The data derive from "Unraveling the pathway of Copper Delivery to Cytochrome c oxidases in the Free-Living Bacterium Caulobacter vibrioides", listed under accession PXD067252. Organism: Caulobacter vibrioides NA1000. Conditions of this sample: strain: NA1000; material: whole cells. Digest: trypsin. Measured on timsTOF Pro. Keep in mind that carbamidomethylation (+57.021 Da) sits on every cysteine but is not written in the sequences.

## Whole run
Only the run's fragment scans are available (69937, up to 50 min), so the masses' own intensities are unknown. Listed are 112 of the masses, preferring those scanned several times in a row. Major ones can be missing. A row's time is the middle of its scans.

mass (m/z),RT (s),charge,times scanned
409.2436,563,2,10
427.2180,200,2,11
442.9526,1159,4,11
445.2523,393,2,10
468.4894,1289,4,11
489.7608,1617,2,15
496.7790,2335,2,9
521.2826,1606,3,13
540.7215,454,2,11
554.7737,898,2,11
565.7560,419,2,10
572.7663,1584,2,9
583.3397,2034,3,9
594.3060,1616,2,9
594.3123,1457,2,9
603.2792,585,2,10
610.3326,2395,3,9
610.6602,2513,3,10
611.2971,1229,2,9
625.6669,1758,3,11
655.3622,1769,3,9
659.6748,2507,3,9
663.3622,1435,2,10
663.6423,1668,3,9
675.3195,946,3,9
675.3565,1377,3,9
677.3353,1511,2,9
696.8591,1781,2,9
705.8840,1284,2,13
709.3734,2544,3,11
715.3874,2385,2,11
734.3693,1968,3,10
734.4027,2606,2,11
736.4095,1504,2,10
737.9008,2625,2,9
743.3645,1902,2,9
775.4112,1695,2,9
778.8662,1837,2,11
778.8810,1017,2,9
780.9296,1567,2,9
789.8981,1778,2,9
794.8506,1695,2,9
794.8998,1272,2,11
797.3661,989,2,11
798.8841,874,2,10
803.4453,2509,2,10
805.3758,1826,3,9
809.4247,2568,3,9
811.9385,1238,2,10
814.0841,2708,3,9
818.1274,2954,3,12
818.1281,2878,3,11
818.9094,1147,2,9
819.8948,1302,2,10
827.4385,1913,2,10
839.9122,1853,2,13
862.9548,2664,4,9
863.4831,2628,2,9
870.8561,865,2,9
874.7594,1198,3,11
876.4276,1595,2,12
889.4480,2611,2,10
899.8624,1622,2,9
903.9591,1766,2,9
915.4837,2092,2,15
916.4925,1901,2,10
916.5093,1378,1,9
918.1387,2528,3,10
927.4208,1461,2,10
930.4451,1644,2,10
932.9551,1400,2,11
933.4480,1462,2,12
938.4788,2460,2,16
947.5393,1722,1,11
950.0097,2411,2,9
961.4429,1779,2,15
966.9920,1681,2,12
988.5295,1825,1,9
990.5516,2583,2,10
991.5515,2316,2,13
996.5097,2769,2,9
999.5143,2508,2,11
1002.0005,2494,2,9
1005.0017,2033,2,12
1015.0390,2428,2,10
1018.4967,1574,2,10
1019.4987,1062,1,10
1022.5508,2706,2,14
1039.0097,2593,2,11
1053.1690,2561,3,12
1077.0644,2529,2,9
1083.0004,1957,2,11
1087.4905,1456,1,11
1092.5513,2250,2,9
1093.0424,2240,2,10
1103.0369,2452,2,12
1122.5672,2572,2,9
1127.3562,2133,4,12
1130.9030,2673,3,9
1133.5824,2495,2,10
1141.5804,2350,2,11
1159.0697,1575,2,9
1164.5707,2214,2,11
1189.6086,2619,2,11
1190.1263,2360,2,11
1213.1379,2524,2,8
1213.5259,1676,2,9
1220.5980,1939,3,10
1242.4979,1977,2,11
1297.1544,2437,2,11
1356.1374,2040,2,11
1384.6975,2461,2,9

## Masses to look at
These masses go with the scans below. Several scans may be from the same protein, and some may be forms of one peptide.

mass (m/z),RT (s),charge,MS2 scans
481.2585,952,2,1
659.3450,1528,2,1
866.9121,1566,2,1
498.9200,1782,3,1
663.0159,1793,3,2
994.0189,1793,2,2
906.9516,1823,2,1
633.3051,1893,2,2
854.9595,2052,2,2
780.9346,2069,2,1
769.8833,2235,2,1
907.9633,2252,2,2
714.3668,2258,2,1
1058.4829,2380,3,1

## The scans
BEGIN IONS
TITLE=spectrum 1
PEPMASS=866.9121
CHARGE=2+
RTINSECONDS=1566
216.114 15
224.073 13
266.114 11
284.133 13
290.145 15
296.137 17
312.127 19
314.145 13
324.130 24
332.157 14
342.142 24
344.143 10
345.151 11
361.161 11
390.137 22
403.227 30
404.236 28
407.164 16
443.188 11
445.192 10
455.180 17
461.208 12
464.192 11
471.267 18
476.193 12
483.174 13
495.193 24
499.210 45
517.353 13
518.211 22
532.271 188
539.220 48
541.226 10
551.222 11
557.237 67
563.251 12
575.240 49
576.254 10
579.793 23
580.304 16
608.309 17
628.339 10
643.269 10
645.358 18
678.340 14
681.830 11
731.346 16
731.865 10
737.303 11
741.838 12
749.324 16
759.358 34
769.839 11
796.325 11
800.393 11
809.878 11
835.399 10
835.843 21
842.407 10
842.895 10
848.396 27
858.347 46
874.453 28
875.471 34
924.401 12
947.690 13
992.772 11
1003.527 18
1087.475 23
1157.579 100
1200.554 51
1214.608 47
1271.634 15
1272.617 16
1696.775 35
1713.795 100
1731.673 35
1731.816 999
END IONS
Peaks accounted for: no assignments
Assignment: not identified
Several fragments fit a peptide of similar m/z: GGTGSTGGPGETQIEIDR, charge 2, m/z 866.41; its peaks: 290.145 y2, 403.227 y3, 532.271 y4, 575.240 b8, 645.358 y5, 1157.579 y10, 1200.554 b14, 1214.608 y11

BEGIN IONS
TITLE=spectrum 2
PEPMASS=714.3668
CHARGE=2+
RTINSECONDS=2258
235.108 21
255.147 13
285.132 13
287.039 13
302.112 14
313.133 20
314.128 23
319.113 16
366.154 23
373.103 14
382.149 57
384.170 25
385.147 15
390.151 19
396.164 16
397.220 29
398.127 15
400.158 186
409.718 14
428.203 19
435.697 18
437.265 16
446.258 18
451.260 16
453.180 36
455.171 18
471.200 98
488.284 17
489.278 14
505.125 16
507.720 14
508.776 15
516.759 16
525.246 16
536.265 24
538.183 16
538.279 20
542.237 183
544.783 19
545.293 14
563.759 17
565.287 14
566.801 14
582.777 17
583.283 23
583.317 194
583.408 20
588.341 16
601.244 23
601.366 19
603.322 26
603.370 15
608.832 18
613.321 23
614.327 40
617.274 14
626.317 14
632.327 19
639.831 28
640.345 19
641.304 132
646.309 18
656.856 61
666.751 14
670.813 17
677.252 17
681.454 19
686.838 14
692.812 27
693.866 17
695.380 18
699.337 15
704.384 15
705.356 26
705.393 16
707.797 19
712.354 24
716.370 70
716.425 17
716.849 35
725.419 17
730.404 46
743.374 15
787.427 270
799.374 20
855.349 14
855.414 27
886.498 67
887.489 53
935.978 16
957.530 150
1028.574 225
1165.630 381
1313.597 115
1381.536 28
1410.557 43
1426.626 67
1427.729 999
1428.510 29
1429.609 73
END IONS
Peaks accounted for: 488.284 y4, 601.366 y5, 730.404 y6, 787.427 y7, 886.498 y8, 957.530 y9, 1028.574 y10, 1165.630 y11, 583.317 y11^2, 656.856 y12^2, 400.158 b3, 471.200 b4, 542.237 b5, 641.304 b6, 382.149 b3-H2O, 453.180 b4-H2O, 235.108 a2, 705.356 precursor-H2O^2, 1427.729 precursor, 285.132 FH internal
Assignment: DFHAAVGEIAELR
Assignment confidence: almost certain, 99%
Runners-up: none
From: DNA topoisomerase 1 (topA, A0A0H3CA12)

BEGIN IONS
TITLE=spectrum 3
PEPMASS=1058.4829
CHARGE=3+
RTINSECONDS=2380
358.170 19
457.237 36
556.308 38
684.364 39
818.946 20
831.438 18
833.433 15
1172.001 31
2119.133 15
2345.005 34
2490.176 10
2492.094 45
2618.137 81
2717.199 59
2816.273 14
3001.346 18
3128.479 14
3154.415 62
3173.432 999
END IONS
Peaks accounted for: 1172.001 y21^2, 2618.137 y23, 2717.199 y24, 2816.273 y25, 3001.346 y27, 358.170 b4, 457.237 b5, 556.308 b6, 684.364 b7, 831.438 b8, 3173.432 precursor
Assignment: ATGQVVQFPGYLAVYEEGRDDEGDEDSAR
Assignment confidence: about even, 60%
Runners-up: none
From: DNA topoisomerase 1 (topA, A0A0H3CA12), if the peptide is right

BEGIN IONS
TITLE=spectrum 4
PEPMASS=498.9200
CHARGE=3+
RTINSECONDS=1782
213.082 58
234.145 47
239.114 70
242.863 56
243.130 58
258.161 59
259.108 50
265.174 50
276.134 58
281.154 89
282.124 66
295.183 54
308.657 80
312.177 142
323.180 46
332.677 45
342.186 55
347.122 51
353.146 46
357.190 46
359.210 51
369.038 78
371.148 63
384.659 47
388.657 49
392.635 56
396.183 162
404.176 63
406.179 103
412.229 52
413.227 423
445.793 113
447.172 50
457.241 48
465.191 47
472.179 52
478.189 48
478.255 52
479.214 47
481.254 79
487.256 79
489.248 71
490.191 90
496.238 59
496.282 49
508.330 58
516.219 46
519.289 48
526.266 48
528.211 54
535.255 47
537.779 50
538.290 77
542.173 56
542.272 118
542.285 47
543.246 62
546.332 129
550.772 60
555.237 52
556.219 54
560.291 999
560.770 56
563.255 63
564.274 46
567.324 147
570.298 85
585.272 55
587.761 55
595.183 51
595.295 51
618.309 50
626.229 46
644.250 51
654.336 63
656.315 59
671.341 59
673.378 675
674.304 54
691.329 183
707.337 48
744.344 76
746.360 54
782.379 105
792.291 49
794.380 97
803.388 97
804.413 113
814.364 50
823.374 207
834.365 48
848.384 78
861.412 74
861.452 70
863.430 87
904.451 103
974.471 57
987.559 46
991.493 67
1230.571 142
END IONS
Peaks accounted for: 312.177 y2, 413.227 y3, 560.291 y4, 673.378 y5, 804.413 y6, 861.452 y7, 691.329 b6, 542.285 y4-H2O, 550.772 y9-H2O^2, 359.210 b3-H2O, 308.657 b5-H2O^2, 674.304 b6-NH3
Assignment: TKFQEGMLFTHR
Assignment confidence: almost certain, 99%
Runners-up: none
From: NAD(FAD)-utilizing dehydrogenase (CCNA_01545, A0A0H3C7P9)

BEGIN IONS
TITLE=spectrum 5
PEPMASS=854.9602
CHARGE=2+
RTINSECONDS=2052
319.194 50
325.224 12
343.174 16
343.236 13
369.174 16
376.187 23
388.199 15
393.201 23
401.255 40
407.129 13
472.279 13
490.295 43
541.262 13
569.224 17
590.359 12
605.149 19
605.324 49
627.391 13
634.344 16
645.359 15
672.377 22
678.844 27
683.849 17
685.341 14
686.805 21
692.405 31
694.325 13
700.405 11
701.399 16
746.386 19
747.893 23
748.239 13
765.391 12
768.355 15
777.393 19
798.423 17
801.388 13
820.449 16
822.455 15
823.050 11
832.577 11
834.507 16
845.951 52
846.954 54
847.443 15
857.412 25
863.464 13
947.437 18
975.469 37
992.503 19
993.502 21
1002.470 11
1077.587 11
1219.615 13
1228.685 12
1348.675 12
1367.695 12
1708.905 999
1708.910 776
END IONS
Peaks accounted for: 319.194 y3, 590.359 y6, 820.449 y8, 1219.615 y12, 683.849 y13^2, 747.893 y14^2, 798.423 y15^2, 343.236 b3, 490.295 b4, 605.324 b5, 746.386 b14^2, 1348.675 y13-H2O, 325.224 b3-H2O, 700.405 b6-H2O, 701.399 b6-NH3, 845.951 precursor-H2O^2, 1708.910 precursor
Assignment: LTKFDLGNETSALTAK
Assignment confidence: highly likely, 90%
Runners-up: none
From: DNA topoisomerase 1 (topA, A0A0H3CA12)

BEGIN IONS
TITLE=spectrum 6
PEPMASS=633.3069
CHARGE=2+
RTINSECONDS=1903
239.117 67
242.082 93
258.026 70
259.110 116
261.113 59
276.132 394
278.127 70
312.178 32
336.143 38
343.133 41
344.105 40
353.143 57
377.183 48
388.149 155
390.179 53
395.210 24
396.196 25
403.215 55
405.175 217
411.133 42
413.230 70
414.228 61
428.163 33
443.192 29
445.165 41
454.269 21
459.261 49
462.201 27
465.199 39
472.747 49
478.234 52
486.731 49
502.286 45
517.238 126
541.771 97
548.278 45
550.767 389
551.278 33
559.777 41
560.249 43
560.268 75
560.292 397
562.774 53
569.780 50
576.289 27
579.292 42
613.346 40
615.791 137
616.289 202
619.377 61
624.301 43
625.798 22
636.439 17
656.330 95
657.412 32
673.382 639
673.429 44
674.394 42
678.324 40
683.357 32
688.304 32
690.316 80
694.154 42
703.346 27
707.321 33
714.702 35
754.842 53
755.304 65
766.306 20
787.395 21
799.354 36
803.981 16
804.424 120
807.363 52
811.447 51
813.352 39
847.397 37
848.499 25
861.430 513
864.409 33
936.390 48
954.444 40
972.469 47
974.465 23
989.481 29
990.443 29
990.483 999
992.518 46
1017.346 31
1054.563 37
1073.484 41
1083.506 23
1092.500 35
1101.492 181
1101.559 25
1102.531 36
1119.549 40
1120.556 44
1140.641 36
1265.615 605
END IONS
Relative to scan 4, this peptide measures about 229.14 Da lighter. Shared peaks include scan 4's y2, y3, y4, y5 and y6. Shifted by that mass: scan 4's b6 to 462.201 (b4 here).
Peaks accounted for: 312.178 y2, 413.230 y3, 560.292 y4, 673.382 y5, 804.424 y6, 861.430 y7, 990.483 y8, 559.777 y9^2, 276.132 b2, 405.175 b3, 462.201 b4, 954.444 b8, 395.210 y3-H2O, 396.196 y3-NH3, 787.395 y6-NH3, 972.469 y8-H2O, 486.731 y8-H2O^2, 550.767 y9-H2O^2, 259.110 b2-NH3, 388.149 b3-NH3, 445.165 b4-NH3, 688.304 b6-H2O, 1073.484 b9-H2O, 377.183 a3, 624.301 precursor-H2O^2, 1265.615 precursor, 239.117 TH internal
Assignment: FQEGMLFTHR
Assignment confidence: almost certain, 99%
Runners-up: none
From: NAD(FAD)-utilizing dehydrogenase (CCNA_01545, A0A0H3C7P9)

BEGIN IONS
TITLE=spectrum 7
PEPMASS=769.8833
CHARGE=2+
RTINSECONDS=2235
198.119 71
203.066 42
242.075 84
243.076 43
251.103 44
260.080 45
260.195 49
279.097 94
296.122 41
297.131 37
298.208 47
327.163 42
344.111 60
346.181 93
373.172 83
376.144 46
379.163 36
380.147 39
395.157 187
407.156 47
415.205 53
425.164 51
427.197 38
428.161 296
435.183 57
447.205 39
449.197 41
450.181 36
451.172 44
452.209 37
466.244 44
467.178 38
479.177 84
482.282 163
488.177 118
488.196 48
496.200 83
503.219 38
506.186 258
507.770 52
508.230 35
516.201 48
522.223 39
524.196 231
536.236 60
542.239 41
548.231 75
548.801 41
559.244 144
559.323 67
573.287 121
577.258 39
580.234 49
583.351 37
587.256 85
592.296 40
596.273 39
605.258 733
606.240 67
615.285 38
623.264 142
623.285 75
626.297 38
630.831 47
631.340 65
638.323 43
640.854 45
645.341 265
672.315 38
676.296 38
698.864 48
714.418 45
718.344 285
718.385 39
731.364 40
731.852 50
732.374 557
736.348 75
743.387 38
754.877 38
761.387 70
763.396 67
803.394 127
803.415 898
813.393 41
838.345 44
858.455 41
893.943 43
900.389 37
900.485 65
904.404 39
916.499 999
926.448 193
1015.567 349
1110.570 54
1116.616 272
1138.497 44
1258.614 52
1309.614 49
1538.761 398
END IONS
Peaks accounted for: 482.282 y4, 645.341 y5, 732.374 y6, 803.415 y7, 916.499 y8, 1015.567 y9, 1116.616 y10, 524.196 b5, 623.264 b6, 736.348 b7, 631.340 y11-H2O^2, 242.075 b3-H2O, 506.186 b5-H2O, 605.258 b6-H2O, 718.344 b7-H2O, 496.200 a5, 1538.761 precursor, 203.066 SD internal, 251.103 SY internal, 279.097 DY internal, 379.163 ASYG internal, 467.178 SDYT internal
Assignment: GSDYTVLASYGHIR
Assignment confidence: almost certain, 99%
Runners-up: none
From: DNA topoisomerase 1 (topA, A0A0H3CA12)

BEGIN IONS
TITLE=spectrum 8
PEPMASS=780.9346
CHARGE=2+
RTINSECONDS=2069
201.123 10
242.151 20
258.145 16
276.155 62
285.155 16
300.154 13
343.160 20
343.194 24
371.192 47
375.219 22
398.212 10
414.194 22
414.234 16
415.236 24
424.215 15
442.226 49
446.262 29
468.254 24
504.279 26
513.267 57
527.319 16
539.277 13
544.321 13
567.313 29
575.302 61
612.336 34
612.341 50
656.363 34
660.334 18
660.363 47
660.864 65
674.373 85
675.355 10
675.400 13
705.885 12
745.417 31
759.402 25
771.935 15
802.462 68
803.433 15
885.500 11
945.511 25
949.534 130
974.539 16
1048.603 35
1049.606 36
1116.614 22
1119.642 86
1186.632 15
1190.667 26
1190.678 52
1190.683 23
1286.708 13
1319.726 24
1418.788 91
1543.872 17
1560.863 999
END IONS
Peaks accounted for: 276.155 y2, 375.219 y3, 446.262 y4, 575.302 y5, 674.373 y6, 802.462 y7, 949.534 y8, 1048.603 y9, 1119.642 y10, 1190.678 y11, 1319.726 y12, 660.363 y12^2, 1418.788 y13, 745.417 y14^2, 242.151 b3, 371.192 b4, 442.226 b5, 513.267 b6, 612.336 b7, 759.402 b8, 1186.632 b12, 258.145 y2-H2O, 656.363 y6-H2O, 424.215 b5-H2O, 414.234 a5, 771.935 precursor-H2O^2, 1560.863 precursor, 300.154 AVE internal, 504.279 FKVE internal, 660.864 y12^2 isotope, 1049.606 y9 isotope
Assignment: AAVEAAVFKVEAVEK
Assignment confidence: almost certain, 99%
Runners-up: none
From: DNA topoisomerase 1 (topA, A0A0H3CA12)

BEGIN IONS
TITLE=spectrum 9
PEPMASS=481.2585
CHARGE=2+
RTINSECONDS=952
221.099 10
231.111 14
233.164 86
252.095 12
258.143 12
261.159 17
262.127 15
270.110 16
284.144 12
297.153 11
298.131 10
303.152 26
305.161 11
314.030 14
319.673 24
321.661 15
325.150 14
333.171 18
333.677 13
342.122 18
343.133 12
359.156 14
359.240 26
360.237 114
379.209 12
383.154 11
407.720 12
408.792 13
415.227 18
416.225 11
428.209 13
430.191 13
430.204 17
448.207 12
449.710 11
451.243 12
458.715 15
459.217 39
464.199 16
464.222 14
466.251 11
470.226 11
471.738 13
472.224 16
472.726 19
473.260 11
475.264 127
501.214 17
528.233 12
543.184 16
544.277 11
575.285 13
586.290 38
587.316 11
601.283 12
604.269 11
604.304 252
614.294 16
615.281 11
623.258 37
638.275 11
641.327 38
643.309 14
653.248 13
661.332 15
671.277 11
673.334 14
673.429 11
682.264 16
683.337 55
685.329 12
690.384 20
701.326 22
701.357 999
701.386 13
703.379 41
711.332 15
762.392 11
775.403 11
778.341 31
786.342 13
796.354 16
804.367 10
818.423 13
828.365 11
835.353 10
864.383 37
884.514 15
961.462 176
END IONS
Peaks accounted for: 360.237 y3, 475.264 y4, 604.304 y5, 701.357 y6, 407.720 y7^2, 261.159 b2, 586.290 y5-H2O, 683.337 y6-H2O, 233.164 a2, 430.191 EDKG internal, 470.226 PEDK internal
Assignment: FIPEDKGR
Assignment confidence: almost certain, 99%
Runners-up: none
From: DNA topoisomerase 1 (topA, A0A0H3CA12)

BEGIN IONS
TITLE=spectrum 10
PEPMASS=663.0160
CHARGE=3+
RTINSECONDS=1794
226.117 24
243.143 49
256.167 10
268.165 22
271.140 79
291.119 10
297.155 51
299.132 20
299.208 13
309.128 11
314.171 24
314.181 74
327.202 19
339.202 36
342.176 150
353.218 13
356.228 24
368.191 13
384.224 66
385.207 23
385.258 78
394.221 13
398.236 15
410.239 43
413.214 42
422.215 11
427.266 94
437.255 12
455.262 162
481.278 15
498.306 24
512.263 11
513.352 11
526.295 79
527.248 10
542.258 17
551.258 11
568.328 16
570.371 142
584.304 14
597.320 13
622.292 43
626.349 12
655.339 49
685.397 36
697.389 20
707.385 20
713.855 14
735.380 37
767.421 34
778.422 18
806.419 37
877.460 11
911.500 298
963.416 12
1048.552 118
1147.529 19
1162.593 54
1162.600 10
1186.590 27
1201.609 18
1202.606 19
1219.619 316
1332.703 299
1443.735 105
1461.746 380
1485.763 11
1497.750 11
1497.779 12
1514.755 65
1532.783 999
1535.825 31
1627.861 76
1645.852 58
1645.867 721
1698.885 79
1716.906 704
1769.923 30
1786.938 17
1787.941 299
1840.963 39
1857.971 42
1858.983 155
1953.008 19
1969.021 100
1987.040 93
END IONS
Peaks accounted for: 385.258 y3, 513.352 y4, 570.371 y5, 685.397 y6, 911.500 y8, 1048.552 y9, 1162.593 y10, 1219.619 y11, 1332.703 y12, 1461.746 y13, 1532.783 y14, 1645.867 y15, 1716.906 y16, 1787.941 y17, 1858.983 y18, 271.140 b4, 342.176 b5, 455.262 b6, 526.295 b7, 655.339 b8, 1201.609 y11-H2O, 1202.606 y11-NH3, 1443.735 y13-H2O, 1514.755 y14-H2O, 1627.861 y15-H2O, 1698.885 y16-H2O, 1769.923 y17-H2O, 1840.963 y18-H2O, 437.255 b6-H2O, 243.143 a4, 314.181 a5, 427.266 a6, 498.306 a7, 1987.040 precursor, 256.167 AAL internal, 309.128 GNH internal, 314.171 LAE internal, 327.202 AAAL internal, 385.207 ALAE internal, 422.215 LGNH internal, 527.248 PEDGK internal
Assignment: GAAAALAELGNHPEDGKPIR
Assignment confidence: almost certain, 99%
Runners-up: none
From: DNA topoisomerase 1 (topA, A0A0H3CA12)

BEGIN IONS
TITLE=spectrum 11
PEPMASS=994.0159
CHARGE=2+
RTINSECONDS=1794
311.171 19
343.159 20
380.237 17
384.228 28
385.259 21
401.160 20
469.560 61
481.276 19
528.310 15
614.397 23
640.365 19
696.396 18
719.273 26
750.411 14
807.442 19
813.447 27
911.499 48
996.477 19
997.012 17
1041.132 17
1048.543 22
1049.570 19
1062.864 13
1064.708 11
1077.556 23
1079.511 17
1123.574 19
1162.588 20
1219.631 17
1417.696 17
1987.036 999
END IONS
Same neutral mass as scan 10, in a different charge state and at about the same time. Shared peaks include scan 10's y3, y8, y9, y10 and y11.
Peaks accounted for: 385.259 y3, 911.499 y8, 1048.543 y9, 1162.588 y10, 1219.631 y11, 1417.696 b15, 750.411 b9-H2O, 807.442 b10-H2O, 1987.036 precursor
Assignment: GAAAALAELGNHPEDGKPIR
Assignment confidence: highly likely, 90%
Runners-up: none
From: DNA topoisomerase 1 (topA, A0A0H3CA12)

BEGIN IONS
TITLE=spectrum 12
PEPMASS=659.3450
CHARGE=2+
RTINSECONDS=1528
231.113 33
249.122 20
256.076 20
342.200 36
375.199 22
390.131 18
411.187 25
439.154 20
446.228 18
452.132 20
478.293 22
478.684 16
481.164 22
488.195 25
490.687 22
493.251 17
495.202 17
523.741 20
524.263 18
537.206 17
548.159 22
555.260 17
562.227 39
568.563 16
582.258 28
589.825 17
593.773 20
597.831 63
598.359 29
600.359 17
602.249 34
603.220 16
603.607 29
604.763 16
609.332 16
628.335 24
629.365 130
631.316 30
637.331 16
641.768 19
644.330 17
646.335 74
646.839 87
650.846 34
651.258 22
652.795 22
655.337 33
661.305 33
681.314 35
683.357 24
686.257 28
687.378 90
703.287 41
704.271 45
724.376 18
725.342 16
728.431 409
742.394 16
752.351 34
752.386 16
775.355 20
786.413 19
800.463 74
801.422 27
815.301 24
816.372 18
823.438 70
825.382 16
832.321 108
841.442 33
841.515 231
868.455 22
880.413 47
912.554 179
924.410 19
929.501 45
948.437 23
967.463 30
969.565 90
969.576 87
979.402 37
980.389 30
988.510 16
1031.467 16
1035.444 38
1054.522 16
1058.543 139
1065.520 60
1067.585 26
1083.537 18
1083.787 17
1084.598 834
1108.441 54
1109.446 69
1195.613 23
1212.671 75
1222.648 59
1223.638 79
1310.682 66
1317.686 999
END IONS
Peaks accounted for: 687.378 y7, 800.463 y8, 929.501 y9, 1058.543 y10, 631.316 b5, 801.422 b7, 1317.686 precursor
Assignment: KMEELGIGRPST
Assignment confidence: more likely than not, 65%
Runners-up: none
From: DNA topoisomerase 1 (topA, A0A0H3CA12), if the peptide is right

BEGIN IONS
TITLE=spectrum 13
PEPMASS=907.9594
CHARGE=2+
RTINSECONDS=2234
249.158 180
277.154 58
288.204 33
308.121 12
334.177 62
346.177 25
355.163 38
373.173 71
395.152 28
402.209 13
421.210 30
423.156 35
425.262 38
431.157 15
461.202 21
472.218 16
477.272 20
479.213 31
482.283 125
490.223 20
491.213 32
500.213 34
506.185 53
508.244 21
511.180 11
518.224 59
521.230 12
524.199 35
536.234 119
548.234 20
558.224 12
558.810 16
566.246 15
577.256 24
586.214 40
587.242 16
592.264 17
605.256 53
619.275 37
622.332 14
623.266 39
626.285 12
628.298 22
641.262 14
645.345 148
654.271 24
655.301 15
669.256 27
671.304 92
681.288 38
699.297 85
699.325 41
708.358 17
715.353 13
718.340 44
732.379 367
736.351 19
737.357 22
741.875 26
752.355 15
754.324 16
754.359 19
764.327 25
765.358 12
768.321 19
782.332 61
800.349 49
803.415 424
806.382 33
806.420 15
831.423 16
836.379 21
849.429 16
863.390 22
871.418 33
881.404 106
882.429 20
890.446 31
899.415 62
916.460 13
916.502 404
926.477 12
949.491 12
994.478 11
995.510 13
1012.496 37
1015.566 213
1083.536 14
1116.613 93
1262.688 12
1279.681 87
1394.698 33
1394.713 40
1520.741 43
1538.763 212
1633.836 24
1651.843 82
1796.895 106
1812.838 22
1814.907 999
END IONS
Against scan 7, this peptide measures about 276.15 Da heavier. Recurring here: scan 7's y4, y5, y6, y7, y8, y9 and y10. Shifted by that mass: scan 7's b5 to 800.349 (b7 here), b6 to 899.415 (b8 here), b7 to 1012.496 (b9 here).
Peaks accounted for: 288.204 y2, 425.262 y3, 482.283 y4, 645.345 y5, 732.379 y6, 803.415 y7, 916.502 y8, 1015.566 y9, 1116.613 y10, 558.810 y10^2, 1279.681 y11, 1394.713 y12, 1538.763 y14, 1651.843 y15, 277.154 b2, 334.177 b3, 421.210 b4, 536.234 b5, 699.297 b6, 800.349 b7, 899.415 b8, 1012.496 b9, 1083.536 b10, 715.353 y6-NH3, 1520.741 y14-H2O, 1633.836 y15-H2O, 518.224 b5-H2O, 681.288 b6-H2O, 782.332 b7-H2O, 881.404 b8-H2O, 994.478 b9-H2O, 249.158 a2, 508.244 a5, 671.304 a6, 871.418 a8, 1814.907 precursor, 373.173 LGSD internal, 477.272 YTVL internal, 479.213 DYTV internal
Assignment: YLGSDYTVLASYGHIR
Assignment confidence: almost certain, 99%
Runners-up: none
From: DNA topoisomerase 1 (topA, A0A0H3CA12)

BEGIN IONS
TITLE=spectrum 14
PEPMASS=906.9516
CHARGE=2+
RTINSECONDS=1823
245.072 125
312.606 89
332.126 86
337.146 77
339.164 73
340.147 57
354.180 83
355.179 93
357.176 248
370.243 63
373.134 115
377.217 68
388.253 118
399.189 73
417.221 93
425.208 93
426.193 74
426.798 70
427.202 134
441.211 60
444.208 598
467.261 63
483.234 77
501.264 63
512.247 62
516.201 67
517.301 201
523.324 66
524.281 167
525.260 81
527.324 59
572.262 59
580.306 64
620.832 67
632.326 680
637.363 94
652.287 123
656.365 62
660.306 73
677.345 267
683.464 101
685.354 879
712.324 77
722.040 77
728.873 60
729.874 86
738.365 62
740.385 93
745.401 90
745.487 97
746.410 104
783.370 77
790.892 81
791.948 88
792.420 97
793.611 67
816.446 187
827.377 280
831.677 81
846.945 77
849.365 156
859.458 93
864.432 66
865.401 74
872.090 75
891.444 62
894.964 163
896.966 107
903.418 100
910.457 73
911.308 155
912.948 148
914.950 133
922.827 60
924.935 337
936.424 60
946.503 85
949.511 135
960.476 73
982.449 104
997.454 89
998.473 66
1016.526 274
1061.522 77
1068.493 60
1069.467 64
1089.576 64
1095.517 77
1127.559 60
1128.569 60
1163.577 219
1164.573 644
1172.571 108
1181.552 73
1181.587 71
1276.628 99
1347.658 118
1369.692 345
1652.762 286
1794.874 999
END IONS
Peaks accounted for: no assignments
Assignment: not identified

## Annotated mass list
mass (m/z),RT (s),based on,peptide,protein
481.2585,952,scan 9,FIPEDKGR,topA
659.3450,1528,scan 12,KMEELGIGRPST (uncertain),"topA, if the peptide is right"
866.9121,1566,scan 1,unlabelled,-
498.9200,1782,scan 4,TKFQEGMLFTHR,NAD(FAD)-utilizing dehydrogenase (A0A0H3C7P9)
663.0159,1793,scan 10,GAAAALAELGNHPEDGKPIR,topA
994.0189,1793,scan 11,GAAAALAELGNHPEDGKPIR,topA
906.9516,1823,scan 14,unlabelled,-
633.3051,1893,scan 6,FQEGMLFTHR,NAD(FAD)-utilizing dehydrogenase (A0A0H3C7P9)
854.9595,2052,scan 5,LTKFDLGNETSALTAK,topA
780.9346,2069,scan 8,AAVEAAVFKVEAVEK,topA
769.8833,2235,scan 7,GSDYTVLASYGHIR,topA
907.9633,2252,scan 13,YLGSDYTVLASYGHIR,topA
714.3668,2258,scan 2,DFHAAVGEIAELR,topA
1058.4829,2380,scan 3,ATGQVVQFPGYLAVYEEGRDDEGDEDSAR (uncertain),"topA, if the peptide is right"

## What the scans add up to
- Scans 2, 5, 7, 8, 9, 10, 11 and 13: 7 peptides of DNA topoisomerase 1 (topA, A0A0H3CA12). These scans cover residues 18-33, 218-248, 505-512, 558-570 and 771-790 of its 899 residues. Scans 3 and 12 may belong here too.
- Scans 4 and 6: 2 peptides of NAD(FAD)-utilizing dehydrogenase (CCNA_01545, A0A0H3C7P9). These scans cover residues 221-232 of its 393 residues.